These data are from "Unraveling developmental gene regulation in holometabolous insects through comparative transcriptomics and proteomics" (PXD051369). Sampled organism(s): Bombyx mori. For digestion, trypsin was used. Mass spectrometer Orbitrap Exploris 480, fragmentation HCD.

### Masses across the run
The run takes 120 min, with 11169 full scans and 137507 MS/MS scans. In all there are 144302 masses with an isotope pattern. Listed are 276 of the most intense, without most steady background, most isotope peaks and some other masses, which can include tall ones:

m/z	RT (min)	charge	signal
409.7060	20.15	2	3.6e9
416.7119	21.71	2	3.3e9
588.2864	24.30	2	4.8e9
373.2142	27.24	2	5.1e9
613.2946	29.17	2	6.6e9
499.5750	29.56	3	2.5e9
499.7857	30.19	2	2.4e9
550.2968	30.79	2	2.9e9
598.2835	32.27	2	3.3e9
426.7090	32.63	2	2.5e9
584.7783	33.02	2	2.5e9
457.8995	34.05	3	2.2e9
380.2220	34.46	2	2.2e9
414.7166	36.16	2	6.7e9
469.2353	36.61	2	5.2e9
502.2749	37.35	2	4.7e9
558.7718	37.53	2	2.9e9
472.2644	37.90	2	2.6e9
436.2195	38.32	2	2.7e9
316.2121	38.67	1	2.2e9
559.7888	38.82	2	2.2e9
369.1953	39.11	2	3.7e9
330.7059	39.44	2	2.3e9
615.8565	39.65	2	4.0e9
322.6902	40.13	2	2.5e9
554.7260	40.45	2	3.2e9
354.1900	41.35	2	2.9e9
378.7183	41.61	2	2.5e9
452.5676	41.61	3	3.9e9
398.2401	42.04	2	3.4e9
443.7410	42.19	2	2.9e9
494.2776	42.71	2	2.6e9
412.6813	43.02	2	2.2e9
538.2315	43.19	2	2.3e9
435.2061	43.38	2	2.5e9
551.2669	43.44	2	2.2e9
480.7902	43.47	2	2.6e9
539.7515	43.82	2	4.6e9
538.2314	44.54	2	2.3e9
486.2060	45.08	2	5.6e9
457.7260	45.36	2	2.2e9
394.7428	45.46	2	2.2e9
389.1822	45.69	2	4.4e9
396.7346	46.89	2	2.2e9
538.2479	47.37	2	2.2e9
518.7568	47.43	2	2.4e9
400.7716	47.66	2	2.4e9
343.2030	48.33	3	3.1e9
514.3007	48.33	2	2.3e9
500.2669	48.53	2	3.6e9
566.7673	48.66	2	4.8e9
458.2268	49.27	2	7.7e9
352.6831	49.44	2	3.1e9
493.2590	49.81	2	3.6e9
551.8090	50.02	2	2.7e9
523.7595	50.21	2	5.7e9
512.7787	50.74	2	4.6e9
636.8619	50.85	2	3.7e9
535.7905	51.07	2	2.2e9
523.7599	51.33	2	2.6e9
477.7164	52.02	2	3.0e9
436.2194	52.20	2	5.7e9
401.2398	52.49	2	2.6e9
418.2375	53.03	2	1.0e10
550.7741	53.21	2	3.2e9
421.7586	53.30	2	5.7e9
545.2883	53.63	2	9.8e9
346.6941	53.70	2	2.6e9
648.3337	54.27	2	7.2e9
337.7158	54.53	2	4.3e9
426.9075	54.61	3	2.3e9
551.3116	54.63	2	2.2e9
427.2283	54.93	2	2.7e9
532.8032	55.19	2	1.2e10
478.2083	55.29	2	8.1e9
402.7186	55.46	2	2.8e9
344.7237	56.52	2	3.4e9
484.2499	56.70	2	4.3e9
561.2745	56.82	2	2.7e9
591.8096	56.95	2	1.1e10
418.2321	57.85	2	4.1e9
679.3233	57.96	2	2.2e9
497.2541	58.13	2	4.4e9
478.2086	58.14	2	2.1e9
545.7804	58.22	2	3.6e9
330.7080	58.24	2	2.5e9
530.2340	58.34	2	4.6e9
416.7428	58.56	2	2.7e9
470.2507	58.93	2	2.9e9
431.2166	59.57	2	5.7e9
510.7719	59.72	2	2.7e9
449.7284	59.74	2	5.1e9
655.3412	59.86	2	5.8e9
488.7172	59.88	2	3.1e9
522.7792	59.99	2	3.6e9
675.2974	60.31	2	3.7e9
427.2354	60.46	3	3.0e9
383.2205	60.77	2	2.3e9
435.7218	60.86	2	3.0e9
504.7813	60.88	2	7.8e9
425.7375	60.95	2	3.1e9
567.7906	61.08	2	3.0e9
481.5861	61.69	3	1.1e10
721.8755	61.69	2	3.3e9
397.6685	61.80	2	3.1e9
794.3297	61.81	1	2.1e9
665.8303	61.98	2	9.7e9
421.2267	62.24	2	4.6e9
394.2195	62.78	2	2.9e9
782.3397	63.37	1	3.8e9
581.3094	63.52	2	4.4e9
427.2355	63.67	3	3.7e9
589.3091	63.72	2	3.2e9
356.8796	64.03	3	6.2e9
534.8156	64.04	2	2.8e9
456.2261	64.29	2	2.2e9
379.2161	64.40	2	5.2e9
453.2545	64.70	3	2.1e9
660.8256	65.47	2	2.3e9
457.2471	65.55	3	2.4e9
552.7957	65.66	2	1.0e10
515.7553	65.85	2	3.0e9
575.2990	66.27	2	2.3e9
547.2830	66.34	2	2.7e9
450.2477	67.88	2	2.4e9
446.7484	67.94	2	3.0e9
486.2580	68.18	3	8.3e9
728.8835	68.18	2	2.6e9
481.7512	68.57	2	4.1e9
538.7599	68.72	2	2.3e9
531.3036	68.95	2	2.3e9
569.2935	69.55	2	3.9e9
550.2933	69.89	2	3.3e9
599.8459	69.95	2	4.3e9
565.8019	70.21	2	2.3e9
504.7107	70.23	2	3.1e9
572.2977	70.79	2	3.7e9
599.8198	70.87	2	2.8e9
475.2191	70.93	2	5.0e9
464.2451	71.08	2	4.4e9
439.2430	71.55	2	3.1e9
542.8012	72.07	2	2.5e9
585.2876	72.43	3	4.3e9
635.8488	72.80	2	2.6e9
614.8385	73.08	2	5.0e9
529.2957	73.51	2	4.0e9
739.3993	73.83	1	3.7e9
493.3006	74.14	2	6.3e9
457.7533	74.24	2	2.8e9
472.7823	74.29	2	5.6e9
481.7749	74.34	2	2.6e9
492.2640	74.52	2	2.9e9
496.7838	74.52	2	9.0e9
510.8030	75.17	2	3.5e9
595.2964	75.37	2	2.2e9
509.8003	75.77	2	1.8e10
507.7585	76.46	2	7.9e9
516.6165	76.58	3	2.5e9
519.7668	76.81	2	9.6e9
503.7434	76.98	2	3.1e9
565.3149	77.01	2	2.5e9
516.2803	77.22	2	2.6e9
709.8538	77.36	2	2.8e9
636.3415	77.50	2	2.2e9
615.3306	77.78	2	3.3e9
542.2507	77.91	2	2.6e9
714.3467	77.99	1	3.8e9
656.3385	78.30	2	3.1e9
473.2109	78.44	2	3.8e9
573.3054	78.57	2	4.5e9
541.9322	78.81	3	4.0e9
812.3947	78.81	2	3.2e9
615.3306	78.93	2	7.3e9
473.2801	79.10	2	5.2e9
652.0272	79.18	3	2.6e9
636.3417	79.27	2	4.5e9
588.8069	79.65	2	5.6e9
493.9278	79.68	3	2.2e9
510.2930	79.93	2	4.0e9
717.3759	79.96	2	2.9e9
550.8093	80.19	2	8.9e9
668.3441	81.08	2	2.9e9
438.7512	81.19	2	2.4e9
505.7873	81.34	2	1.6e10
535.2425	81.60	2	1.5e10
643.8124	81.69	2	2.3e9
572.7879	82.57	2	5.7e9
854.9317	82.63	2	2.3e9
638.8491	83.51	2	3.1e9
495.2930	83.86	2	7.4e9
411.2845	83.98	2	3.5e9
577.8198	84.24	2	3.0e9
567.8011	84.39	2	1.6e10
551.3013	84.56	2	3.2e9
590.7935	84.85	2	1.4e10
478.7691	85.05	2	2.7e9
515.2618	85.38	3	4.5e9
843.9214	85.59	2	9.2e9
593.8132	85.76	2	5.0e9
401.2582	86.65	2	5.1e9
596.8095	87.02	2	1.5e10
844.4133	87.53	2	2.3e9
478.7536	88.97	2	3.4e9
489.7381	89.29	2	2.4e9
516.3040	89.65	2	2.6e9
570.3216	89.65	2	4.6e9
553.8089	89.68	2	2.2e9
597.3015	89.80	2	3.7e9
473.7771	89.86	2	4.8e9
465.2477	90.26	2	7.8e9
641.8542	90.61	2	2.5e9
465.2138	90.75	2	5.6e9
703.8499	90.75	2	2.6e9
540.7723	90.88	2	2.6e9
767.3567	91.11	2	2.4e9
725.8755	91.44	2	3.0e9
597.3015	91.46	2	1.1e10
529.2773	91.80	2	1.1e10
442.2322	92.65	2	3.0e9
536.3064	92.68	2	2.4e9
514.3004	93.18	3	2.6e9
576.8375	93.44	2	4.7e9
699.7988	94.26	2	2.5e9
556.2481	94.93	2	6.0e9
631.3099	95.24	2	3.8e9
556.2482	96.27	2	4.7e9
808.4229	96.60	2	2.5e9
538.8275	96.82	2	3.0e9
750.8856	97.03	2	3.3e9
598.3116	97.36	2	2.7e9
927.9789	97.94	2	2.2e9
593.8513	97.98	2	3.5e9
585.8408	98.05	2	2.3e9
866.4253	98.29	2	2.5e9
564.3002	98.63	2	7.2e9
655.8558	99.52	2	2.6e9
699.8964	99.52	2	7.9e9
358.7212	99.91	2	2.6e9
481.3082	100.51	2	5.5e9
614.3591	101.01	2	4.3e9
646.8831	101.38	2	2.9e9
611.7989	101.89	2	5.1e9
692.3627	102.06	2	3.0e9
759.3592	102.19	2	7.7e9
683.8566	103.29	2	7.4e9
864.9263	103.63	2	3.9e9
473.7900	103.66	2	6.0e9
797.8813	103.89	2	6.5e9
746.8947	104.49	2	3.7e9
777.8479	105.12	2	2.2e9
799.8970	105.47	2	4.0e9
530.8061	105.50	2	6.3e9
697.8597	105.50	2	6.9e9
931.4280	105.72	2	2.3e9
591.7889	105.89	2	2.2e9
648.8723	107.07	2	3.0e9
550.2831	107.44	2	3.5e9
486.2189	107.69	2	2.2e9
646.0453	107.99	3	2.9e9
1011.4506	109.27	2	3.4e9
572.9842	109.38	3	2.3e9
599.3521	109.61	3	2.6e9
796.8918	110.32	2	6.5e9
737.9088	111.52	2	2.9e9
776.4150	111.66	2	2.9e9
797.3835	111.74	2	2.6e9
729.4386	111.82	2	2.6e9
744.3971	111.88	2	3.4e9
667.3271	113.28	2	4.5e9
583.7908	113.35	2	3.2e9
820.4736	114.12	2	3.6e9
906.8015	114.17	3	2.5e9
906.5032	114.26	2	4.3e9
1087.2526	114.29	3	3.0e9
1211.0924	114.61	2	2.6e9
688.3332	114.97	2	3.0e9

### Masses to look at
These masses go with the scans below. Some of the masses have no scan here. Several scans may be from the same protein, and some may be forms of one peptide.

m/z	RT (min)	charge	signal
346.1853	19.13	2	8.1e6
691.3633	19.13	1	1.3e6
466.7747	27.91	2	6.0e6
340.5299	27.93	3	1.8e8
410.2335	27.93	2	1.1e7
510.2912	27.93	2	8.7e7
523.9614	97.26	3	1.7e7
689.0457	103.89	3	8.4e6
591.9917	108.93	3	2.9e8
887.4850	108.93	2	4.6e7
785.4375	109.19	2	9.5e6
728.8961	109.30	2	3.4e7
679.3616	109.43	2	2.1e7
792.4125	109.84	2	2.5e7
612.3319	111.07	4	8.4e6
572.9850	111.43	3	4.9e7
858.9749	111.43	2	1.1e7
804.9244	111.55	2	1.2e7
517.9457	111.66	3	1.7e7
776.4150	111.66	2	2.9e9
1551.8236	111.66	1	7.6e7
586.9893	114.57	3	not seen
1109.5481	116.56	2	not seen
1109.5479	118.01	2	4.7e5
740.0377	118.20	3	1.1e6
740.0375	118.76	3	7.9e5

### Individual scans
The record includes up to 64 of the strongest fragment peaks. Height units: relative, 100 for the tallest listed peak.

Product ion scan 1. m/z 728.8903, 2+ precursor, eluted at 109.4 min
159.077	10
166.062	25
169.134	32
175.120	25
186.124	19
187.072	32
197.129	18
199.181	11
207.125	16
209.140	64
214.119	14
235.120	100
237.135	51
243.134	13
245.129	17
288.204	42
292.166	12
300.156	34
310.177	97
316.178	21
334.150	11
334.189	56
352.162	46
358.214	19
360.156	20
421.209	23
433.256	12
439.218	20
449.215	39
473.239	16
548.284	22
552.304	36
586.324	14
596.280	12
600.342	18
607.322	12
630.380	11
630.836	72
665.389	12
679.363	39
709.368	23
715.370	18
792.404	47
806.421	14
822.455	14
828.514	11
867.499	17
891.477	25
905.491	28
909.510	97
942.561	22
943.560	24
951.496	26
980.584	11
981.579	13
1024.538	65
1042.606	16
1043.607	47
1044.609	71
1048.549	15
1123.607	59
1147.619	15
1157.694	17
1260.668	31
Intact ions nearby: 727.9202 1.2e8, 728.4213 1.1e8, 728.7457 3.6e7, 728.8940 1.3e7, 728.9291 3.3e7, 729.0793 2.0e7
Fragment assignments: 310.177 [y(2)] | 439.218 [y(3)] | 552.304 [y(4)] | 665.389 [y(5)] | 909.510 [y(7)] | 1024.538 [y(8)] | 1123.607 [y(9)] | 1260.668 [y(10)] | 630.836 [y(10)++] | 679.363 [y(11)++] | 197.129 [b(2)] | 334.189 [b(3)] | 433.256 [b(4)] | 548.284 [b(5)] | 792.404 [b(7)] | 905.491 [b(8)] | 1147.619 [b(10)] | 292.166 [y(2)-H2O] | 421.209 [y(3)-H2O] | 316.178 [b(3)-H2O] | 169.134 [a(2)] | 207.125 [internal PH-CO] | 209.140 [internal HV-CO] | 235.120 [internal PH] | 237.135 [internal HV] | 243.134 [internal LE] | 245.129 [internal PF] | 352.162 [internal HVD] | 358.214 [internal PFI] | 360.156 [internal DPF] | 449.215 [internal PHVD] | 473.239 [internal DPFI] | 600.342 [internal PFILE]
Assignment: VPHVDPFILEYK
Confidence: 90%
Not ruled out: n/a

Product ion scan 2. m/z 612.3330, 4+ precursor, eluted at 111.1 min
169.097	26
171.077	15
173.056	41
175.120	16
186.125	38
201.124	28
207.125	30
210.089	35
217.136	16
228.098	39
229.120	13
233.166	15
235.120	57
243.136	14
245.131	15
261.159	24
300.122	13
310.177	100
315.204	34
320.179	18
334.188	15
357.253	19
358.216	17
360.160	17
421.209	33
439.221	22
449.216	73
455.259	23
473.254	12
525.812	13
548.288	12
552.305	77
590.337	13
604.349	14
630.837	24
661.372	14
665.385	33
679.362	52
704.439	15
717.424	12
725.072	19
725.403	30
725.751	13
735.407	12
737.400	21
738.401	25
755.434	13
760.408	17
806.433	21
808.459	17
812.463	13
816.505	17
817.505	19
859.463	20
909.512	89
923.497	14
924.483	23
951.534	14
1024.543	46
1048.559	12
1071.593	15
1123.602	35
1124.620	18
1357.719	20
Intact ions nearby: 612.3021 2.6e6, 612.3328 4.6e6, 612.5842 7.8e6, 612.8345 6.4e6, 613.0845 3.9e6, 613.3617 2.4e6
Compared with scan 1, this peptide measures about 989.54 Da heavier. Recurring here: scan 1's y(3), y(4), y(5), y(7), y(8), y(9), y(10)++ and y(11)++.
Fragment assignments: 310.177 [y(2)] | 439.221 [y(3)] | 552.305 [y(4)] | 665.385 [y(5)] | 812.463 [y(6)] | 909.512 [y(7)] | 455.259 [y(7)++] | 1024.543 [y(8)] | 1123.602 [y(9)] | 630.837 [y(10)++] | 1357.719 [y(11)] | 679.362 [y(11)++] | 951.534 [y(15)++] | 725.072 [y(18)+++] | 173.056 [b(2)] | 421.209 [y(3)-H2O] | 1071.593 [b(10)-H2O] | 760.408 [b(14)-H2O++] | 207.125 [internal PH-CO] | 217.136 [internal PF-CO] | 233.166 [internal FL-CO] | 235.120 [internal PH] | 243.136 [internal LE] | 245.131 [internal PF] | 261.159 [internal FL] | 334.188 [internal VPH] | 358.216 [internal PFI] | 360.160 [internal DPF] | 449.216 [internal PHVD] | 725.403 [y(18)+++ 13C]
Assignment: DGTGTIK(cam)FLVPHVDPFILEYK
Confidence: 65%
Not ruled out: n/a

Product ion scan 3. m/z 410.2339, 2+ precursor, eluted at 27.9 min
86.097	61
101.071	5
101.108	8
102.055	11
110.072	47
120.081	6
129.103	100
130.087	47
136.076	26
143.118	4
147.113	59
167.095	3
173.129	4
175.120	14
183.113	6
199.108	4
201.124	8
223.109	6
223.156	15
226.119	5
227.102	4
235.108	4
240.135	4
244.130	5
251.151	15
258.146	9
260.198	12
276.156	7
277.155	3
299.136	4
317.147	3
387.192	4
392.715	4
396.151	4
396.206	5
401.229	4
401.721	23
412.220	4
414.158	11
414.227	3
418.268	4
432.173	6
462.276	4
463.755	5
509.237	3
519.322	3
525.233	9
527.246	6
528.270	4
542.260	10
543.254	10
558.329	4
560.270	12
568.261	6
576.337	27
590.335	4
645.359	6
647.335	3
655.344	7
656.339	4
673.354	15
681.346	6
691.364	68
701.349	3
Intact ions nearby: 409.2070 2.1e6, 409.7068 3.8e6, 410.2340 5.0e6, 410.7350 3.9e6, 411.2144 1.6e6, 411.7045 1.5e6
Fragment assignments: 147.113 [y(1)] | 260.198 [y(2)] | 418.268 [y(4)] | 576.337 [y(6)] | 691.364 [y(7)] | 244.130 [b(2)] | 560.270 [b(6)] | 673.354 [b(7)] | 129.103 [y(1)-H2O] | 130.087 [y(1)-NH3] | 201.124 [y(4)-NH3++] | 558.329 [y(6)-H2O] | 226.119 [b(2)-H2O] | 227.102 [b(2)-NH3] | 542.260 [b(6)-H2O] | 655.344 [b(7)-H2O] | 101.108 [a(1)] | 645.359 [a(7)] | 401.229 [parent-H2O++] | 401.721 [parent-NH3++] | 317.147 [internal GTGT] | 86.097 [imm(L/I)]
Assignment: KDGTGTIK
Confidence: 99%
Not ruled out: n/a

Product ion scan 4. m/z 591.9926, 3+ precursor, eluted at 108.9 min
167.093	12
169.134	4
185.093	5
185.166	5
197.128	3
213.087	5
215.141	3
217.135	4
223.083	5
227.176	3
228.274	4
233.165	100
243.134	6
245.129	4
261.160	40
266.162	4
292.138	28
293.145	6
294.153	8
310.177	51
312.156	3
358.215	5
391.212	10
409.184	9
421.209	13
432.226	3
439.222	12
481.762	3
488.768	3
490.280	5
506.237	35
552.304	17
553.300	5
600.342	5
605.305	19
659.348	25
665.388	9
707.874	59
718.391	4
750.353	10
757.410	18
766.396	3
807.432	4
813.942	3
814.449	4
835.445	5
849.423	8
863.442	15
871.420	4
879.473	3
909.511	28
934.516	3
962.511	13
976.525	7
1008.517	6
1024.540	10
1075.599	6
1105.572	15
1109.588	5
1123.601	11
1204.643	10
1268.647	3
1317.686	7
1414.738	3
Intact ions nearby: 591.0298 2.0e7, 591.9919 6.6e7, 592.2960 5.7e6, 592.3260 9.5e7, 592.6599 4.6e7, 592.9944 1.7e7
Compared with scan 1, the neutral mass is about 317.19 Da heavier. Shared peaks include that scan's y(2), y(3), y(4), y(5), y(7), y(8) and y(9). Shifted by that mass: scan 1's b(7) to 1109.588 (b(9) here).
Fragment assignments: 310.177 [y(2)] | 439.222 [y(3)] | 552.304 [y(4)] | 665.388 [y(5)] | 909.511 [y(7)] | 1024.540 [y(8)] | 1123.601 [y(9)] | 1317.686 [y(10)] | 659.348 [y(10)++] | 1414.738 [y(11)] | 707.874 [y(11)++] | 757.410 [y(12)++] | 261.160 [b(2)] | 962.511 [b(8)] | 481.762 [b(8)++] | 1109.588 [b(9)] | 421.209 [y(3)-H2O] | 553.300 [y(9)-H2O++] | 233.165 [a(2)] | 934.516 [a(8)] | 169.134 [internal VP-CO] | 185.093 [internal DP-CO] | 197.128 [internal VP] | 213.087 [internal DP] | 215.141 [internal LE-CO] | 217.135 [internal PF-CO] | 227.176 [internal IL] | 243.134 [internal LE] | 245.129 [internal PF] | 312.156 [internal VDP] | 358.215 [internal PFI] | 391.212 [internal VPH(cam)] | 409.184 [internal H(cam)VD] | 490.280 [internal VPH(cam)V] | 506.237 [internal PH(cam)VD] | 600.342 [internal PFILE]
Assignment: FLVPH(cam)VDPFILEYK
Confidence: 90%
Not ruled out: n/a

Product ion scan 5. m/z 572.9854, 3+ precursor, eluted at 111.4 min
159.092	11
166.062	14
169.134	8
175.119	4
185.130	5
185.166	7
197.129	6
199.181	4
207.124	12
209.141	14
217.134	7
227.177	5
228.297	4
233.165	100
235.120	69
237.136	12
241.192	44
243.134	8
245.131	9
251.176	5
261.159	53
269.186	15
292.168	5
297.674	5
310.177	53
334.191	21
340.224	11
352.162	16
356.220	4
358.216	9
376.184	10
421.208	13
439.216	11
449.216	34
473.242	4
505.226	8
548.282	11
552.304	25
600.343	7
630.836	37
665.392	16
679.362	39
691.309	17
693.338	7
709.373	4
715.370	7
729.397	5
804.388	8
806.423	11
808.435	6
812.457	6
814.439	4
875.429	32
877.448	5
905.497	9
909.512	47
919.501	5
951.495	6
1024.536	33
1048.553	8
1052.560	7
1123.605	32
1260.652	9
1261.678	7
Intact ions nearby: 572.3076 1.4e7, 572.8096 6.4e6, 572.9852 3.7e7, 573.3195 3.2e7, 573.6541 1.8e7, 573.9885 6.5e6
Compared with scan 4, the neutral mass is about 57.02 Da lighter. Shared peaks include that scan's b(2), y(2), y(3), y(4), y(5), y(7), y(8) and y(9). Moved by the same mass, divided by the ion's charge: that scan's b(8) to 905.497, b(9) to 1052.560, y(10) to 1260.652, y(10)++ to 630.836, y(11)++ to 679.362.
Fragment assignments: 310.177 [y(2)] | 439.216 [y(3)] | 552.304 [y(4)] | 665.392 [y(5)] | 812.457 [y(6)] | 909.512 [y(7)] | 1024.536 [y(8)] | 1123.605 [y(9)] | 1260.652 [y(10)] | 630.836 [y(10)++] | 679.362 [y(11)++] | 261.159 [b(2)] | 297.674 [b(5)++] | 808.435 [b(7)] | 905.497 [b(8)] | 1052.560 [b(9)] | 292.168 [y(2)-H2O] | 421.208 [y(3)-H2O] | 233.165 [a(2)] | 169.134 [internal VP-CO] | 197.129 [internal VP] | 199.181 [internal IL-CO] | 207.124 [internal PH-CO] | 209.141 [internal HV-CO] | 217.134 [internal PF-CO] | 227.177 [internal IL] | 235.120 [internal PH] | 237.136 [internal HV] | 243.134 [internal LE] | 245.131 [internal PF] | 334.191 [internal VPH] | 352.162 [internal HVD] | 356.220 [internal ILE] | 358.216 [internal PFI] | 449.216 [internal PHVD] | 473.242 [internal DPFI] | 600.343 [internal PFILE] | 693.338 [internal PHVDPF]
Assignment: FLVPHVDPFILEYK
Confidence: 99%
Not ruled out: n/a

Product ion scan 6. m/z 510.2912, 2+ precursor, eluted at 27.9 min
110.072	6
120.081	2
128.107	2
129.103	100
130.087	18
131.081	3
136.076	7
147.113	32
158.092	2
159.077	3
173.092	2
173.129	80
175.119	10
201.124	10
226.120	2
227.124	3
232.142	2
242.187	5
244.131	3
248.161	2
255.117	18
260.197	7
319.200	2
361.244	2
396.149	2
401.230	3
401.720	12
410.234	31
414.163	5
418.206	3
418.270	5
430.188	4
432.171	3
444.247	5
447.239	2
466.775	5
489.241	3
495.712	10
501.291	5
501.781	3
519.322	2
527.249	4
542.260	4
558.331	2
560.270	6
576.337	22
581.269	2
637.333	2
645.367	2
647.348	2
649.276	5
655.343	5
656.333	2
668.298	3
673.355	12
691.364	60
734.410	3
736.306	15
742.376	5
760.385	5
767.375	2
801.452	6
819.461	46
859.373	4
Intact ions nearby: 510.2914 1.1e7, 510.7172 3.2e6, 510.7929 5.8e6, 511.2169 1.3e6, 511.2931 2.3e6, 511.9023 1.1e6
Relative to scan 3, this peptide measures about 200.11 Da heavier. The two peak together, so the shorter may have broken off the longer in the ion source. The peaks in common include scan 3's y(1), y(2), y(4), y(6) and y(7). Shifted by that mass: that scan's b(2) to 444.247 (b(4) here), b(6) to 760.385 (b(8) here).
Fragment assignments: 147.113 [y(1)] | 260.197 [y(2)] | 361.244 [y(3)] | 418.270 [y(4)] | 576.337 [y(6)] | 691.364 [y(7)] | 819.461 [y(8)] | 410.234 [y(8)++] | 466.775 [y(9)++] | 201.124 [b(2)] | 444.247 [b(4)] | 760.385 [b(8)] | 129.103 [y(1)-H2O] | 130.087 [y(1)-NH3] | 242.187 [y(2)-H2O] | 558.331 [y(6)-H2O] | 673.355 [y(7)-H2O] | 801.452 [y(8)-H2O] | 401.230 [y(8)-H2O++] | 401.720 [y(8)-NH3++] | 742.376 [b(8)-H2O] | 173.129 [a(2)] | 501.291 [parent-H2O++] | 501.781 [parent-NH3++] | 131.081 [internal GT-CO] | 159.077 [internal GT] | 244.131 [internal KD]
Assignment: SLKDGTGTIK
Confidence: 99%
Not ruled out: n/a

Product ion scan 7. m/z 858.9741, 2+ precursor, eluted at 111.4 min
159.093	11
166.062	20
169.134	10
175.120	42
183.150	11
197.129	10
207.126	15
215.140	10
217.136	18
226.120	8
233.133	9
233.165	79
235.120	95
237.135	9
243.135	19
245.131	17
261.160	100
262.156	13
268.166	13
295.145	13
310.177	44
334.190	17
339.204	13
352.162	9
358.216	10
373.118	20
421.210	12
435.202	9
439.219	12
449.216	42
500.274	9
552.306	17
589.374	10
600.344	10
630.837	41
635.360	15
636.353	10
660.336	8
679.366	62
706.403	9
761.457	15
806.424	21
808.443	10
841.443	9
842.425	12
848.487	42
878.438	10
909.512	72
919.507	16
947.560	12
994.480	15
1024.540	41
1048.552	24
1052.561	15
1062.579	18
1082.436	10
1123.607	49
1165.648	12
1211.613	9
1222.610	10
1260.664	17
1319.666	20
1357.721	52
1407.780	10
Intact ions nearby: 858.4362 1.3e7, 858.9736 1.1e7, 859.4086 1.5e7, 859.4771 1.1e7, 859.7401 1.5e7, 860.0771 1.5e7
The same neutral mass as scan 5, in a different charge state and at about the same time. Shared peaks include scan 5's y(3), y(4), y(7), y(8), y(9), y(10), y(10)++ and y(11)++.
Fragment assignments: 310.177 [y(2)] | 439.219 [y(3)] | 552.306 [y(4)] | 909.512 [y(7)] | 1024.540 [y(8)] | 1123.607 [y(9)] | 1260.664 [y(10)] | 630.837 [y(10)++] | 1357.721 [y(11)] | 679.366 [y(11)++] | 261.160 [b(2)] | 808.443 [b(7)] | 1052.561 [b(9)] | 1165.648 [b(10)] | 1407.780 [b(12)] | 421.210 [y(3)-H2O] | 233.165 [a(2)] | 169.134 [internal VP-CO] | 197.129 [internal VP] | 207.126 [internal PH-CO] | 215.140 [internal LE-CO] | 217.136 [internal PF-CO] | 235.120 [internal PH] | 237.135 [internal HV] | 243.135 [internal LE] | 245.131 [internal PF] | 334.190 [internal VPH] | 352.162 [internal HVD] | 358.216 [internal PFI] | 449.216 [internal PHVD] | 600.344 [internal PFILE]
Assignment: FLVPHVDPFILEYK
Confidence: 99%
Not ruled out: n/a
Likely co-fragmented peptide: MSSFGDFVALSDPC(cam)DVSTATIISR/3 at m/z 859.40, with 175.120 [y(1)] | 761.457 [y(7)] | 848.487 [y(8)] | 947.560 [y(9)] | 1062.579 [y(10)] | 1222.610 [y(11)] | 1319.666 [y(12)]

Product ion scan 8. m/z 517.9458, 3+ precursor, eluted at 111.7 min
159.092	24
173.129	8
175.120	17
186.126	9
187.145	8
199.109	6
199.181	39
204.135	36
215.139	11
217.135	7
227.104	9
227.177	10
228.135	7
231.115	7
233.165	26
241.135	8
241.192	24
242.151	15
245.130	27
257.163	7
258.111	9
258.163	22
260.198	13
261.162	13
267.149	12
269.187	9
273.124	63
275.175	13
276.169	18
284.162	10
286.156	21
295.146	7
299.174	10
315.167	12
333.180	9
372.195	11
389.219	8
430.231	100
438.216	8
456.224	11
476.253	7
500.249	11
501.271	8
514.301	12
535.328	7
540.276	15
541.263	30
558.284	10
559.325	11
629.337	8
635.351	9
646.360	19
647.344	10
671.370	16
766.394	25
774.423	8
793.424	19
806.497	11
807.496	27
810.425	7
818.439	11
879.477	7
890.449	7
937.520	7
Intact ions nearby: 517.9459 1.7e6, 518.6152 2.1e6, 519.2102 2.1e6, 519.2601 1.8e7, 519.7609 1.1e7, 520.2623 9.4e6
Fragment assignments: 204.135 [y(2)] | 333.180 [y(3)] | 430.231 [y(4)] | 558.284 [y(5)] | 671.370 [y(6)] | 818.439 [y(7)] | 286.156 [b(2)] | 315.167 [y(3)-H2O] | 540.276 [y(5)-H2O] | 541.263 [y(5)-NH3] | 456.224 [b(4)-H2O] | 258.163 [a(2)] | 389.219 [internal FLQ] | 159.092 [imm(W)]
Assignment: WVSTIFFLQPEGK
Confidence: 99%
Not ruled out: n/a

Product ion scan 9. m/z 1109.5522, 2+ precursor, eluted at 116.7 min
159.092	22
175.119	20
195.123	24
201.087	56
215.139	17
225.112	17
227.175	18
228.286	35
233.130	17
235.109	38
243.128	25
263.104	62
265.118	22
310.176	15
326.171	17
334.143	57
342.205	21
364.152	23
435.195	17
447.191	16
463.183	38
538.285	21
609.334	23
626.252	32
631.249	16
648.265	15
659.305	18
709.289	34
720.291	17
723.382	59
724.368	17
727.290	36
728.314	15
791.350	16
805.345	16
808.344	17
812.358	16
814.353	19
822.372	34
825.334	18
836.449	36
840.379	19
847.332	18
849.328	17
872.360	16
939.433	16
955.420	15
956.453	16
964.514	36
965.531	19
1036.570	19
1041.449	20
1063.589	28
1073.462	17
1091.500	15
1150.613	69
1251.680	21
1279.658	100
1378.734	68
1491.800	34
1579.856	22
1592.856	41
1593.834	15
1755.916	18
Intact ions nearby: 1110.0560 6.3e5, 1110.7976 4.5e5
Fragment assignments: 310.176 [y(2)] | 538.285 [y(4)] | 609.334 [y(5)] | 836.449 [y(7)] | 964.514 [y(8)] | 1063.589 [y(9)] | 1150.613 [y(10)] | 1279.658 [y(11)] | 1378.734 [y(12)] | 1491.800 [y(13)] | 1592.856 [y(14)] | 1755.916 [y(15)] | 263.104 [b(2)] | 334.143 [b(3)] | 463.183 [b(4)] | 626.252 [b(5)] | 727.290 [b(6)] | 840.379 [b(7)] | 939.433 [b(8)] | 709.289 [b(6)-H2O] | 822.372 [b(7)-H2O] | 235.109 [a(2)] | 201.087 [internal AE] | 215.139 [internal TL] | 265.118 [internal YT] | 342.205 [internal LVE] | 364.152 [internal AEY]
Assignment: DFAEYTLVESVQINADLYK
Confidence: 99%
Not ruled out: n/a

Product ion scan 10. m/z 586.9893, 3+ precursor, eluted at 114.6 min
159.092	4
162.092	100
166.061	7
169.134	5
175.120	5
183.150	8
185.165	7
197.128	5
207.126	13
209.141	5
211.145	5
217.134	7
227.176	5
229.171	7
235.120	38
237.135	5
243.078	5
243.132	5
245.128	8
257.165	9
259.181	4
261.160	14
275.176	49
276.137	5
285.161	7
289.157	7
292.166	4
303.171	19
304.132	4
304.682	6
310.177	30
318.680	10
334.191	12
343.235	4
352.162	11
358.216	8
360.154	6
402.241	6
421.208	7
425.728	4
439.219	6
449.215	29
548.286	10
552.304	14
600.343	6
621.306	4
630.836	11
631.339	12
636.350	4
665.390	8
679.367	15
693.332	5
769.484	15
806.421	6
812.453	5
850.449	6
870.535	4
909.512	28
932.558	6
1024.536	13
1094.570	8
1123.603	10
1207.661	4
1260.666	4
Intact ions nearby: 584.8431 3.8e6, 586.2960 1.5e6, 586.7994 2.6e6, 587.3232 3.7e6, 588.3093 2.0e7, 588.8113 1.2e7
Relative to scan 4, the neutral mass is about 15.01 Da lighter. The peaks in common include that scan's y(2), y(3), y(4), y(5), y(7), y(8) and y(9). Shifted by that mass: scan 4's b(9) to 1094.570.
Fragment assignments: 310.177 [y(2)] | 439.219 [y(3)] | 552.304 [y(4)] | 665.390 [y(5)] | 812.453 [y(6)] | 909.512 [y(7)] | 1024.536 [y(8)] | 1123.603 [y(9)] | 1260.666 [y(10)] | 630.836 [y(10)++] | 679.367 [y(11)++] | 303.171 [b(2)] | 402.241 [b(3)] | 636.350 [b(5)] | 318.680 [b(5)++] | 850.449 [b(7)] | 425.728 [b(7)++] | 1094.570 [b(9)] | 1207.661 [b(10)] | 292.166 [y(2)-H2O] | 421.208 [y(3)-H2O] | 285.161 [b(2)-H2O] | 162.092 [a(1)] | 275.176 [a(2)] | 169.134 [internal VP-CO] | 197.128 [internal VP] | 207.126 [internal PH-CO] | 209.141 [internal HV-CO] | 217.134 [internal PF-CO] | 227.176 [internal IL] | 235.120 [internal PH] | 237.135 [internal HV] | 245.128 [internal PF] | 261.160 [internal FI] | 334.191 [internal VPH] | 352.162 [internal HVD] | 358.216 [internal PFI] | 360.154 [internal DPF] | 449.215 [internal PHVD] | 600.343 [internal PFILE] | 631.339 [y(10)++ 13C]
Assignment: (ac)-FLVPHVDPFILEYK
Confidence: 75%
Not ruled out: n/a

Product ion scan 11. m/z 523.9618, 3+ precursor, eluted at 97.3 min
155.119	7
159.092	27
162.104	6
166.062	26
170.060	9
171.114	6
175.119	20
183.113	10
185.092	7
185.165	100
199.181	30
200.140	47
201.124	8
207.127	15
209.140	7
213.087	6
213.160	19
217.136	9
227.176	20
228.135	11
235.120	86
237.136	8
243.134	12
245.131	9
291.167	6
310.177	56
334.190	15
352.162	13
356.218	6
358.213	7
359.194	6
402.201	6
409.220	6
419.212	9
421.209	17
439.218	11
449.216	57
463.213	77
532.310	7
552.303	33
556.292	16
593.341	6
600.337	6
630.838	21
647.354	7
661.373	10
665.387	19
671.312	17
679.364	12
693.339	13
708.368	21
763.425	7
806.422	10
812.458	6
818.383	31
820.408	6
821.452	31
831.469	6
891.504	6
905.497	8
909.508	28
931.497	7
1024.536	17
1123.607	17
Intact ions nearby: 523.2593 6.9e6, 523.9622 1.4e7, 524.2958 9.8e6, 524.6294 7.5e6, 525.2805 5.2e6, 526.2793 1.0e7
Relative to scan 1, the neutral mass is about 113.10 Da heavier. The peaks in common include that scan's y(3), y(4), y(5), y(7), y(8), y(9), y(10)++ and y(11)++. Moved by the same mass: scan 1's b(5) to 661.373 (b(6) here), b(7) to 905.497 (b(8) here).
Fragment assignments: 310.177 [y(2)] | 439.218 [y(3)] | 552.303 [y(4)] | 665.387 [y(5)] | 812.458 [y(6)] | 909.508 [y(7)] | 1024.536 [y(8)] | 1123.607 [y(9)] | 630.838 [y(10)++] | 679.364 [y(11)++] | 213.160 [b(2)] | 661.373 [b(6)] | 905.497 [b(8)] | 421.209 [y(3)-H2O] | 891.504 [y(7)-H2O] | 185.165 [a(2)] | 334.190 [internal VPH] | 352.162 [internal HVD] | 356.218 [internal ILE] | 358.213 [internal PFI] | 449.216 [internal PHVD] | 600.337 [internal PFILE] | 693.339 [internal PHVDPF]
Assignment: LVPHVDPFILEYK
Confidence: 99%
Not ruled out: n/a

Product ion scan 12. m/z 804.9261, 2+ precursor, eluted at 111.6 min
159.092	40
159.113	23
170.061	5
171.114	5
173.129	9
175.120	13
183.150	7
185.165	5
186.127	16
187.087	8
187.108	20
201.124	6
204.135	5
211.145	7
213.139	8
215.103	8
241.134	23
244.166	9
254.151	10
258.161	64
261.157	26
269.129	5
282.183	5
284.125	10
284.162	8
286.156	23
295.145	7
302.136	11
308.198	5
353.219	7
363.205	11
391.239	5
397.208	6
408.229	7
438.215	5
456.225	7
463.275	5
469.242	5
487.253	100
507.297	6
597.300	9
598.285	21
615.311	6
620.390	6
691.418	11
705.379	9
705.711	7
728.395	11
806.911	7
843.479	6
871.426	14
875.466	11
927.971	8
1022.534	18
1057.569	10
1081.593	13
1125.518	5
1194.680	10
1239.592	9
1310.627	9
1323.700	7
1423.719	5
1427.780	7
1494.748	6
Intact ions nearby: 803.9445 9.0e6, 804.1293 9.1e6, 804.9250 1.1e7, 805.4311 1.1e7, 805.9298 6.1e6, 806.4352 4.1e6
Against scan 8, this peptide measures about 57.02 Da heavier. Recurring here: scan 8's b(2). Moved by the same mass: that scan's y(2) to 261.157, y(4) to 487.253, y(5) to 615.311, y(6) to 728.395, y(7) to 875.466.
Fragment assignments: 204.135 [y(1)] | 261.157 [y(2)] | 487.253 [y(4)] | 615.311 [y(5)] | 728.395 [y(6)] | 875.466 [y(7)] | 1022.534 [y(8)] | 1323.700 [y(11)] | 286.156 [b(2)] | 187.108 [y(1)-NH3] | 469.242 [y(4)-H2O] | 597.300 [y(5)-H2O] | 598.285 [y(5)-NH3] | 456.225 [b(4)-H2O] | 258.161 [a(2)] | 284.125 [internal PEG] | 295.145 [internal FF] | 408.229 [internal IFF] | 159.092 [imm(W)]
Assignment: WVSTIFFLQPEGK(cam)
Confidence: 75%
Not ruled out: n/a

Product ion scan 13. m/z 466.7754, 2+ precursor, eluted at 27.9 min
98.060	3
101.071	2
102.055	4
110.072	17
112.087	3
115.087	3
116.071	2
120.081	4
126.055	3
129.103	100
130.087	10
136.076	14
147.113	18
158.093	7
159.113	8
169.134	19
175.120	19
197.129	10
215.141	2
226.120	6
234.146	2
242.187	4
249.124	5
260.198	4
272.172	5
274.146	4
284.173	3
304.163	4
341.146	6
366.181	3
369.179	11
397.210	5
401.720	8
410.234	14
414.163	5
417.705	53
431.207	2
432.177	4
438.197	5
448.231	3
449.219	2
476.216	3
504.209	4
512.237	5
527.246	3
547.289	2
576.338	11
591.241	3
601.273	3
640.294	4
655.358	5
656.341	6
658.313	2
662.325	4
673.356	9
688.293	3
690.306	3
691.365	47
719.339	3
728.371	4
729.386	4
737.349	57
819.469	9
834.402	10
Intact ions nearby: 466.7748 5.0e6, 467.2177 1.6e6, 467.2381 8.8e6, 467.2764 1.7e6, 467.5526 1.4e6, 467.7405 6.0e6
Against scan 6, the neutral mass is about 87.03 Da lighter. The two peak together, so the shorter may have broken off the longer in the ion source. The peaks in common include that scan's y(1), y(2), y(6), y(7) and y(8)++. Moved by the same mass: scan 6's b(8) to 673.356 (b(7) here).
Fragment assignments: 147.113 [y(1)] | 260.198 [y(2)] | 576.338 [y(6)] | 691.365 [y(7)] | 410.234 [y(8)++] | 242.187 [b(2)] | 673.356 [b(7)] | 129.103 [y(1)-H2O] | 130.087 [y(1)-NH3] | 401.720 [y(8)-NH3++] | 397.210 [b(4)-NH3]
Assignment: LKDGTGTIK
Confidence: 99%
Not ruled out: n/a

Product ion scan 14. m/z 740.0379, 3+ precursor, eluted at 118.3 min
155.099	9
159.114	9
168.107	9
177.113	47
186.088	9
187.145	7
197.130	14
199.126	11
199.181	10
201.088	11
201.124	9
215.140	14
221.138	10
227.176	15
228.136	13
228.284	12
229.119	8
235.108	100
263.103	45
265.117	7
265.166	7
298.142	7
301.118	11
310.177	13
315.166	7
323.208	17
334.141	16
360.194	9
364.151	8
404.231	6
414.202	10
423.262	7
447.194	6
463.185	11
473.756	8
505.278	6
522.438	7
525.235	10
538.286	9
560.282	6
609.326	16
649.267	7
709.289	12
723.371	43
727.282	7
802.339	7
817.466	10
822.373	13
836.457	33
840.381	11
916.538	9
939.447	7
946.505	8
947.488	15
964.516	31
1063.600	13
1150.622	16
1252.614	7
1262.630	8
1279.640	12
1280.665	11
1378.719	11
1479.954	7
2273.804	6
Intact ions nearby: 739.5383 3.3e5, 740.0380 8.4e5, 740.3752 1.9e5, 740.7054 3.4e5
The same neutral mass as scan 9, in a different charge state, but 2 min later. The peaks in common include scan 9's y(2), y(4), y(5), y(7), y(8), y(10), y(11) and y(12).
Fragment assignments: 310.177 [y(2)] | 423.262 [y(3)] | 538.286 [y(4)] | 609.326 [y(5)] | 723.371 [y(6)] | 836.457 [y(7)] | 964.516 [y(8)] | 1150.622 [y(10)] | 1279.640 [y(11)] | 1378.719 [y(12)] | 263.103 [b(2)] | 334.141 [b(3)] | 463.185 [b(4)] | 840.381 [b(7)] | 939.447 [b(8)] | 946.505 [y(8)-H2O] | 947.488 [y(8)-NH3] | 473.756 [y(8)-H2O++] | 1262.630 [y(11)-NH3] | 709.289 [b(6)-H2O] | 822.373 [b(7)-H2O] | 235.108 [a(2)] | 186.088 [internal NA] | 187.145 [internal TL-CO] | 197.130 [internal TL-H2O] | 201.088 [internal AE] | 201.124 [internal VE-CO] | 215.140 [internal TL] | 228.136 [internal VQ] | 229.119 [internal VE] | 265.117 [internal YT] | 301.118 [internal NAD] | 315.166 [internal SVQ] | 364.151 [internal AEY] | 414.202 [internal INAD]
Assignment: DFAEYTLVESVQINADLYK
Confidence: 99%
Not ruled out: n/a

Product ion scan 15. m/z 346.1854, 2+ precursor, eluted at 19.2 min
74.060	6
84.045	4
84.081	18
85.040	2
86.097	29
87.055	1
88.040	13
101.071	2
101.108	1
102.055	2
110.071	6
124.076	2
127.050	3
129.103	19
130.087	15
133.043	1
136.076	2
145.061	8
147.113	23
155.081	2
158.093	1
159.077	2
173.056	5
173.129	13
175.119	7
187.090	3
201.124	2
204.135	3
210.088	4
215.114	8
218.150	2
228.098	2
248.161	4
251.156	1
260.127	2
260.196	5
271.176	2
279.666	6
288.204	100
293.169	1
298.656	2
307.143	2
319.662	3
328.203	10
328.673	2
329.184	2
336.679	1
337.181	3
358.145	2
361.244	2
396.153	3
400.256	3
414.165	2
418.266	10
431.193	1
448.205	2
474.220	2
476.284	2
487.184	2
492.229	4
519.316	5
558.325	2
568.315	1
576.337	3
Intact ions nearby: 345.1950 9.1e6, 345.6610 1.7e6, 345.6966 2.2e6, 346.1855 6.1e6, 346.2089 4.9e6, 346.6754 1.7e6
Compared with scan 3, the neutral mass is about 128.10 Da lighter. Shared peaks include that scan's y(1), y(2), y(4) and y(6).
Fragment assignments: 147.113 [y(1)] | 260.196 [y(2)] | 361.244 [y(3)] | 418.266 [y(4)] | 519.316 [y(5)] | 576.337 [y(6)] | 173.056 [b(2)] | 129.103 [y(1)-H2O] | 130.087 [y(1)-NH3] | 400.256 [y(4)-H2O] | 201.124 [y(4)-NH3++] | 251.156 [y(5)-H2O++] | 558.325 [y(6)-H2O] | 279.666 [y(6)-H2O++] | 414.165 [b(5)-H2O] | 88.040 [a(1)] | 145.061 [a(2)] | 337.181 [parent-H2O++] | 260.127 [internal TGT] | 74.060 [imm(T)] | 84.081 [imm(K-NH3)] | 86.097 [imm(L/I)] | 101.108 [imm(K)]
Assignment: DGTGTIK
Confidence: 95%
Not ruled out: n/a

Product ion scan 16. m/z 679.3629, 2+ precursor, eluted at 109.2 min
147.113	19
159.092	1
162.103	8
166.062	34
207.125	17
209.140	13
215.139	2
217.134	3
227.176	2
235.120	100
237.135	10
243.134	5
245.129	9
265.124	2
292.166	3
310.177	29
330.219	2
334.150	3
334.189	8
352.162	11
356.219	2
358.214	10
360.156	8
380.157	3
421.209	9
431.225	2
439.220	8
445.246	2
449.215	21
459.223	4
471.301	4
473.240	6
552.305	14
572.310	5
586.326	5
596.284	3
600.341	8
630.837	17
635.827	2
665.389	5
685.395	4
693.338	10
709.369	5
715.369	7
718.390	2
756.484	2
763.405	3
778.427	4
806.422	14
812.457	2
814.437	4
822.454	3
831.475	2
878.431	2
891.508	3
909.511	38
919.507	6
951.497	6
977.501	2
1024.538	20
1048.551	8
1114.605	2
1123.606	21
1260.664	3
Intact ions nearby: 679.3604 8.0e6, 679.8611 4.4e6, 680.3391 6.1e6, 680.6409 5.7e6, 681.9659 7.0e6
Relative to scan 1, this peptide measures about 99.05 Da lighter. The peaks in common include that scan's y(3), y(4), y(5), y(7), y(8), y(9), y(10) and y(10)++. Moved by the same mass: scan 1's b(7) to 693.338 (b(6) here), b(8) to 806.422 (b(7) here), b(10) to 1048.551 (b(9) here).
Fragment assignments: 147.113 [y(1)] | 310.177 [y(2)] | 439.220 [y(3)] | 552.305 [y(4)] | 665.389 [y(5)] | 812.457 [y(6)] | 909.511 [y(7)] | 1024.538 [y(8)] | 1123.606 [y(9)] | 1260.664 [y(10)] | 630.837 [y(10)++] | 235.120 [b(2)] | 334.189 [b(3)] | 449.215 [b(4)] | 693.338 [b(6)] | 806.422 [b(7)] | 919.507 [b(8)] | 1048.551 [b(9)] | 292.166 [y(2)-H2O] | 421.209 [y(3)-H2O] | 891.508 [y(7)-H2O] | 207.125 [a(2)] | 778.427 [a(7)] | 209.140 [internal HV-CO] | 215.139 [internal LE-CO] | 217.134 [internal PF-CO] | 227.176 [internal IL] | 237.135 [internal HV] | 243.134 [internal LE] | 245.129 [internal PF] | 352.162 [internal HVD] | 356.219 [internal ILE] | 358.214 [internal PFI] | 360.156 [internal DPF] | 459.223 [internal VDPF] | 471.301 [internal PFIL] | 473.240 [internal DPFI] | 600.341 [internal PFILE] | 763.405 [internal PFILEY]
Assignment: PHVDPFILEYK
Confidence: 99%
Not ruled out: n/a

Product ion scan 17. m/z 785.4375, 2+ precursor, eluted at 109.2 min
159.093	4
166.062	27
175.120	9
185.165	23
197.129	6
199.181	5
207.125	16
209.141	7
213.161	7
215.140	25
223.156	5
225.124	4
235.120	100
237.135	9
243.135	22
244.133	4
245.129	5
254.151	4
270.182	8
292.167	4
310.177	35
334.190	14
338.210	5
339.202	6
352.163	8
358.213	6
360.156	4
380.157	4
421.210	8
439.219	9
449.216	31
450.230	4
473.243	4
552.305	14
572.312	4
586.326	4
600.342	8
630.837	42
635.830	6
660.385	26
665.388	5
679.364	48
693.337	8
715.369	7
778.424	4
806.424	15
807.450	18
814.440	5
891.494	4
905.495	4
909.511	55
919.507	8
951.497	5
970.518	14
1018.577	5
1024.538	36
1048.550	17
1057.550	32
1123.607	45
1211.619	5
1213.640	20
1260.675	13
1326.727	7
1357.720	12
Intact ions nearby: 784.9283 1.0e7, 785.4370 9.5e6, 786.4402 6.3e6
The same neutral mass as scan 11, at another charge, but 12 min later. Shared peaks include that scan's y(3), y(4), y(5), y(7), y(8), y(9), y(10)++ and y(11)++.
Fragment assignments: 310.177 [y(2)] | 439.219 [y(3)] | 552.305 [y(4)] | 665.388 [y(5)] | 909.511 [y(7)] | 1024.538 [y(8)] | 1123.607 [y(9)] | 630.837 [y(10)++] | 1357.720 [y(11)] | 679.364 [y(11)++] | 213.161 [b(2)] | 905.495 [b(8)] | 1018.577 [b(9)] | 292.167 [y(2)-H2O] | 421.210 [y(3)-H2O] | 891.494 [y(7)-H2O] | 185.165 [a(2)] | 334.190 [internal VPH] | 352.163 [internal HVD] | 358.213 [internal PFI] | 360.156 [internal DPF] | 449.216 [internal PHVD] | 473.243 [internal DPFI] | 600.342 [internal PFILE] | 693.337 [internal PHVDPF]
Assignment: LVPHVDPFILEYK
Confidence: 99%
Not ruled out: n/a

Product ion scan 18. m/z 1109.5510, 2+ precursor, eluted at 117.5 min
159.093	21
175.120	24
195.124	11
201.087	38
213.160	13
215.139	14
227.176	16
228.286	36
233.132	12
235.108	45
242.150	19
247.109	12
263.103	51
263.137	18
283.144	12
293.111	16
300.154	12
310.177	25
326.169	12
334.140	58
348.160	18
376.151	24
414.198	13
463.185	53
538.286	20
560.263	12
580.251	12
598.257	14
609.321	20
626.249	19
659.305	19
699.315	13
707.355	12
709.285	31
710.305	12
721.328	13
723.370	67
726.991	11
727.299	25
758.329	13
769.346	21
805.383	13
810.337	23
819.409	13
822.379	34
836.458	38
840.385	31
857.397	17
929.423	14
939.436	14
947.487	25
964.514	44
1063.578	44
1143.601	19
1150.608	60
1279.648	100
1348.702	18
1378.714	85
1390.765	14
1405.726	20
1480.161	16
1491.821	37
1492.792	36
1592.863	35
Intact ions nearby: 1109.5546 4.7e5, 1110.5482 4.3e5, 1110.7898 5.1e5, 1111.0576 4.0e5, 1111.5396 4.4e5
Same precursor as scan 9. Recurring here: that scan's y(7), y(8), y(9), y(10), y(11), y(12), y(13) and y(14).
Fragment assignments: 310.177 [y(2)] | 538.286 [y(4)] | 609.321 [y(5)] | 723.370 [y(6)] | 836.458 [y(7)] | 964.514 [y(8)] | 1063.578 [y(9)] | 1150.608 [y(10)] | 1279.648 [y(11)] | 1378.714 [y(12)] | 1491.821 [y(13)] | 1592.863 [y(14)] | 263.103 [b(2)] | 334.140 [b(3)] | 463.185 [b(4)] | 626.249 [b(5)] | 727.299 [b(6)] | 840.385 [b(7)] | 939.436 [b(8)] | 819.409 [y(7)-NH3] | 947.487 [y(8)-NH3] | 709.285 [b(6)-H2O] | 822.379 [b(7)-H2O] | 235.108 [a(2)] | 201.087 [internal AE] | 213.160 [internal LV] | 215.139 [internal TL] | 242.150 [internal QI] | 348.160 [internal FAE] | 414.198 [internal INAD]
Assignment: DFAEYTLVESVQINADLYK
Confidence: 99%
Not ruled out: n/a

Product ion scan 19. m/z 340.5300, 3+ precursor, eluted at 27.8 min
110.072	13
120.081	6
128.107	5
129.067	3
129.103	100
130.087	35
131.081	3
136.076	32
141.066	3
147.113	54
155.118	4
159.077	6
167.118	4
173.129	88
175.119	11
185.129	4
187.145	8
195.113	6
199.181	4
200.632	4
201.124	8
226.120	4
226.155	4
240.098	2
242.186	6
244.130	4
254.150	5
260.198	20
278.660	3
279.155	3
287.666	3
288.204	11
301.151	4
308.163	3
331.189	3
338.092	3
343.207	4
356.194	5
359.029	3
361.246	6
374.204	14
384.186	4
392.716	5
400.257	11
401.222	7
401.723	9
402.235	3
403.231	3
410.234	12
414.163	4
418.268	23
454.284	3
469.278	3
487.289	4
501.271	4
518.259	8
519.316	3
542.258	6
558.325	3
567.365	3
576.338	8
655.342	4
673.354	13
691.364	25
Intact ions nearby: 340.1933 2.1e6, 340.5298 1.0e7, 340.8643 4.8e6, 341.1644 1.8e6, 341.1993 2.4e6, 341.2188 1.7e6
The same neutral mass as scan 6, at another charge and at about the same time. The peaks in common include scan 6's b(2), y(1), y(2), y(3), y(4), y(6), y(7) and y(8)++.
Fragment assignments: 147.113 [y(1)] | 260.198 [y(2)] | 361.246 [y(3)] | 418.268 [y(4)] | 519.316 [y(5)] | 576.338 [y(6)] | 691.364 [y(7)] | 410.234 [y(8)++] | 201.124 [b(2)] | 501.271 [b(5)] | 129.103 [y(1)-H2O] | 130.087 [y(1)-NH3] | 242.186 [y(2)-H2O] | 400.257 [y(4)-H2O] | 200.632 [y(4)-H2O++] | 558.325 [y(6)-H2O] | 673.354 [y(7)-H2O] | 401.723 [y(8)-NH3++] | 173.129 [a(2)] | 131.081 [internal GT-CO] | 141.066 [internal GT-H2O] | 159.077 [internal GT] | 244.130 [internal KD] | 301.151 [internal KDG]
Assignment: SLKDGTGTIK
Confidence: 99%
Not ruled out: n/a

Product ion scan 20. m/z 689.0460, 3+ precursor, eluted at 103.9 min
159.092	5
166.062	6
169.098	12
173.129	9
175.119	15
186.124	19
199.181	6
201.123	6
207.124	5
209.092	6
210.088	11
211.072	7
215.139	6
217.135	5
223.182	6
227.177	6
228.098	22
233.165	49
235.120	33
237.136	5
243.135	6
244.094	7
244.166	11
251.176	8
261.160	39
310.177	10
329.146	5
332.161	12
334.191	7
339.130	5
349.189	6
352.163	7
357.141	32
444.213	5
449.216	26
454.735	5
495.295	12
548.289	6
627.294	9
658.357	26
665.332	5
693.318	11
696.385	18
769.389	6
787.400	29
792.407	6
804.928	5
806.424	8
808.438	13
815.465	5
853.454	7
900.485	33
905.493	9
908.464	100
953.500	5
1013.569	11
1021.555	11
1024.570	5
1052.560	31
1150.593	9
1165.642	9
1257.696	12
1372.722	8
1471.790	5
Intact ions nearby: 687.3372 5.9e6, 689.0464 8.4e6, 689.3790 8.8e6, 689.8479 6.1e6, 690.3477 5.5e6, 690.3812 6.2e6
Against scan 4, the neutral mass is about 291.16 Da heavier. The peaks in common include that scan's b(2) and y(2). Shifted by that mass, divided by the ion's charge: that scan's y(10)++ to 804.928 (y(12)++ here), y(11)++ to 853.454 (y(13)++ here).
Fragment assignments: 310.177 [y(2)] | 495.295 [y(3)] | 658.357 [y(4)] | 787.400 [y(5)] | 900.485 [y(6)] | 1013.569 [y(7)] | 1257.696 [y(9)] | 1372.722 [y(10)] | 1471.790 [y(11)] | 804.928 [y(12)++] | 853.454 [y(13)++] | 261.160 [b(2)] | 808.438 [b(7)] | 905.493 [b(8)] | 1052.560 [b(9)] | 1165.642 [b(10)] | 769.389 [y(5)-H2O] | 233.165 [a(2)] | 1024.570 [a(9)] | 334.191 [internal VPH] | 352.163 [internal HVD] | 449.216 [internal PHVD]
Assignment: FLVPHVDPFILEYK(cam)YK
Confidence: 65%
Not ruled out: FLVPHVDPFILEYKYK(cam) (confidence 20%)
Same sequence; the site is what is uncertain.

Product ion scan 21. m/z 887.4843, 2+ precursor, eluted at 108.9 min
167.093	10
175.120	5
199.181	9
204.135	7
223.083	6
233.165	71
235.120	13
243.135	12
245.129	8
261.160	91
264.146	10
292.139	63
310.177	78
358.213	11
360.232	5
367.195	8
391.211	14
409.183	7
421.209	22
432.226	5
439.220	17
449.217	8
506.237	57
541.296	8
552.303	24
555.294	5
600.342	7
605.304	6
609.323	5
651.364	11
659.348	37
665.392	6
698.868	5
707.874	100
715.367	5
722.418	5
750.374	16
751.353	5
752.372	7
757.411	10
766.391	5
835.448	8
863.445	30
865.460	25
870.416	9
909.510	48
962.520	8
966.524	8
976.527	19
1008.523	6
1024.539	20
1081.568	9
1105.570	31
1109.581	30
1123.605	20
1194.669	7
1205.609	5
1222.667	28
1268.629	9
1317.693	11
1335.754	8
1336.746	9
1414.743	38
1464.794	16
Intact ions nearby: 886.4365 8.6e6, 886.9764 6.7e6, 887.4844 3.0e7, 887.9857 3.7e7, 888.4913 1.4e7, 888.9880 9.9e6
The same neutral mass as scan 4, at another charge and at about the same time. Shared peaks include scan 4's y(7), y(8), y(9), y(10), y(10)++, y(11), y(11)++ and y(12)++.
Fragment assignments: 310.177 [y(2)] | 439.220 [y(3)] | 552.303 [y(4)] | 665.392 [y(5)] | 909.510 [y(7)] | 1024.539 [y(8)] | 1123.605 [y(9)] | 1317.693 [y(10)] | 659.348 [y(10)++] | 1414.743 [y(11)] | 707.874 [y(11)++] | 757.411 [y(12)++] | 261.160 [b(2)] | 360.232 [b(3)] | 651.364 [b(5)] | 865.460 [b(7)] | 962.520 [b(8)] | 1109.581 [b(9)] | 555.294 [b(9)++] | 1222.667 [b(10)] | 1335.754 [b(11)] | 1464.794 [b(12)] | 421.209 [y(3)-H2O] | 698.868 [y(11)-H2O++] | 233.165 [a(2)] | 1194.669 [a(10)] | 243.135 [internal LE] | 245.129 [internal PF] | 264.146 [internal PH(cam)-CO] | 292.139 [internal PH(cam)] | 358.213 [internal PFI] | 391.211 [internal VPH(cam)] | 409.183 [internal H(cam)VD] | 506.237 [internal PH(cam)VD] | 600.342 [internal PFILE] | 1336.746 [b(11) 13C]
Assignment: FLVPH(cam)VDPFILEYK
Confidence: 75%
Not ruled out: n/a

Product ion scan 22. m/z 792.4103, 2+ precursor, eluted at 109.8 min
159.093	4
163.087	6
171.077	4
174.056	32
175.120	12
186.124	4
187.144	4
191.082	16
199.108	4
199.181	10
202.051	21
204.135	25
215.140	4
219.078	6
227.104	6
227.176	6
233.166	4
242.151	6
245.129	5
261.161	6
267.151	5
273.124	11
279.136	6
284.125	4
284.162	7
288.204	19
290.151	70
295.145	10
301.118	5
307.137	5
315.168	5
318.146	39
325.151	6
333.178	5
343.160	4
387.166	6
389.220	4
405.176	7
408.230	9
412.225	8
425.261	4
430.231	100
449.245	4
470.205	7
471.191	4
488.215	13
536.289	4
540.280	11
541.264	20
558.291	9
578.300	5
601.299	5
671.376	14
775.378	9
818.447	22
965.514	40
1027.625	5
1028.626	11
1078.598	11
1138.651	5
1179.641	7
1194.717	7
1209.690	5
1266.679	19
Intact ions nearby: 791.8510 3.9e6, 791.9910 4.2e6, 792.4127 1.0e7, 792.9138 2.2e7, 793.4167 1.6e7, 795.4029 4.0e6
Against scan 8, the neutral mass is about 31.99 Da heavier. Recurring here: that scan's y(2), y(3), y(4), y(5), y(6) and y(7). Moved by the same mass: that scan's b(2) to 318.146.
Fragment assignments: 204.135 [y(2)] | 333.178 [y(3)] | 430.231 [y(4)] | 558.291 [y(5)] | 671.376 [y(6)] | 818.447 [y(7)] | 965.514 [y(8)] | 1078.598 [y(9)] | 1179.641 [y(10)] | 1266.679 [y(11)] | 318.146 [b(2)] | 405.176 [b(3)] | 186.124 [y(2)-H2O] | 315.168 [y(3)-H2O] | 412.225 [y(4)-H2O] | 540.280 [y(5)-H2O] | 541.264 [y(5)-NH3] | 387.166 [b(3)-H2O] | 488.215 [b(4)-H2O] | 601.299 [b(5)-H2O] | 191.082 [a(1)] | 290.151 [a(2)] | 187.144 [internal TI-CO] | 199.108 [internal PE-CO] | 215.140 [internal TI] | 227.104 [internal PE] | 233.166 [internal IF-CO] | 242.151 [internal LQ] | 261.161 [internal IF] | 267.151 [internal FF-CO] | 284.125 [internal PEG] | 295.145 [internal FF] | 389.220 [internal FLQ] | 408.230 [internal IFF] | 536.289 [internal FFLQ] | 159.093 [imm(W)]
Assignment: W(diox)VSTIFFLQPEGK
Confidence: 90%
Not ruled out: n/a

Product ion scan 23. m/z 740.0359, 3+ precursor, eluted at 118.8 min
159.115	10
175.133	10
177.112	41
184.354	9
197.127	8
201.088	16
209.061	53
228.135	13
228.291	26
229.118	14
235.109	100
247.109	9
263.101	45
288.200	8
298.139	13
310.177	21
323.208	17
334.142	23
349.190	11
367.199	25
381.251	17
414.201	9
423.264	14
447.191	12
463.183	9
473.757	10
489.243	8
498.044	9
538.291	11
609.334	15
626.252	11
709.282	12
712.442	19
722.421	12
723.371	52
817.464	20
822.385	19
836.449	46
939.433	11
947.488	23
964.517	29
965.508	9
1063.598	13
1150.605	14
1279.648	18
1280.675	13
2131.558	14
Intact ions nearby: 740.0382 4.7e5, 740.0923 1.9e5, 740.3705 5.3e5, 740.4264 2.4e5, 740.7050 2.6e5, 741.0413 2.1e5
The same neutral mass as scan 18, at another charge. The peaks in common include scan 18's y(4), y(5), y(6), y(7), y(8), y(9), y(10) and y(11).
Fragment assignments: 310.177 [y(2)] | 423.264 [y(3)] | 538.291 [y(4)] | 609.334 [y(5)] | 723.371 [y(6)] | 836.449 [y(7)] | 964.517 [y(8)] | 1063.598 [y(9)] | 1150.605 [y(10)] | 1279.648 [y(11)] | 263.101 [b(2)] | 334.142 [b(3)] | 463.183 [b(4)] | 626.252 [b(5)] | 939.433 [b(8)] | 947.488 [y(8)-NH3] | 473.757 [y(8)-H2O++] | 709.282 [b(6)-H2O] | 235.109 [a(2)] | 201.088 [internal AE] | 228.135 [internal VQ] | 229.118 [internal VE] | 414.201 [internal INAD]
Assignment: DFAEYTLVESVQINADLYK
Confidence: 99%
Not ruled out: n/a

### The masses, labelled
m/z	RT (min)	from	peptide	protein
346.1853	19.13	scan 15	DGTGTIK	Apolipophorins (A0A8R2AHC4)
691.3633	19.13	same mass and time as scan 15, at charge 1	DGTGTIK	Apolipophorins (A0A8R2AHC4)
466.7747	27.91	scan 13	LKDGTGTIK	Apolipophorins (A0A8R2AHC4)
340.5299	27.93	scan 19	SLKDGTGTIK	Apolipophorins (A0A8R2AHC4)
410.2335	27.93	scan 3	KDGTGTIK	Apolipophorins (A0A8R2AHC4)
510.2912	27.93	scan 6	SLKDGTGTIK	Apolipophorins (A0A8R2AHC4)
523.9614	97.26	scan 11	LVPHVDPFILEYK	Apolipophorins (A0A8R2AHC4)
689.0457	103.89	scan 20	FLVPHVDPFILEYK(cam)YK (site uncertain)	Apolipophorins (A0A8R2AHC4)
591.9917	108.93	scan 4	FLVPH(cam)VDPFILEYK	Apolipophorins (A0A8R2AHC4)
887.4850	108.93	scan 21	FLVPH(cam)VDPFILEYK (uncertain)	Apolipophorins (A0A8R2AHC4), if the peptide is right
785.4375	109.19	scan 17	LVPHVDPFILEYK	Apolipophorins (A0A8R2AHC4)
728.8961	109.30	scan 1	VPHVDPFILEYK	Apolipophorins (A0A8R2AHC4)
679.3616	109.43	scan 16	PHVDPFILEYK	Apolipophorins (A0A8R2AHC4)
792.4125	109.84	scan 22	W(diox)VSTIFFLQPEGK	Apolipophorins (A0A8R2AHC4)
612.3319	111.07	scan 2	DGTGTIK(cam)FLVPHVDPFILEYK (uncertain)	Apolipophorins (A0A8R2AHC4), if the peptide is right
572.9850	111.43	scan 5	FLVPHVDPFILEYK	Apolipophorins (A0A8R2AHC4)
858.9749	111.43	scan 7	FLVPHVDPFILEYK	Apolipophorins (A0A8R2AHC4)
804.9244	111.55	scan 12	WVSTIFFLQPEGK(cam) (uncertain)	Apolipophorins (A0A8R2AHC4), if the peptide is right
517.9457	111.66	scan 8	WVSTIFFLQPEGK	Apolipophorins (A0A8R2AHC4)
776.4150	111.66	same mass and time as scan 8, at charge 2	WVSTIFFLQPEGK	Apolipophorins (A0A8R2AHC4)
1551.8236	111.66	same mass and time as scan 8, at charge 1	WVSTIFFLQPEGK	Apolipophorins (A0A8R2AHC4)
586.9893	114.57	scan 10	(ac)-FLVPHVDPFILEYK (uncertain)	Apolipophorins (A0A8R2AHC4), if the peptide is right
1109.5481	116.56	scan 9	DFAEYTLVESVQINADLYK	Apolipophorins (A0A8R2AHC4)
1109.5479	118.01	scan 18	DFAEYTLVESVQINADLYK	Apolipophorins (A0A8R2AHC4)
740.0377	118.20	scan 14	DFAEYTLVESVQINADLYK	Apolipophorins (A0A8R2AHC4)
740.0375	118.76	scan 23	DFAEYTLVESVQINADLYK	Apolipophorins (A0A8R2AHC4)

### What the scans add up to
- Scans 1, 3, 4, 5, 6, 7, 8, 9, 11, 13, 14, 15, 16, 17, 18, 19, 20, 22 and 23: 11 peptides of Apolipophorins (A0A8R2AHC4). These scans cover residues 1721-1752 and 1760-1785 of its 3317 residues. Scans 2, 10, 12 and 21 may belong here too.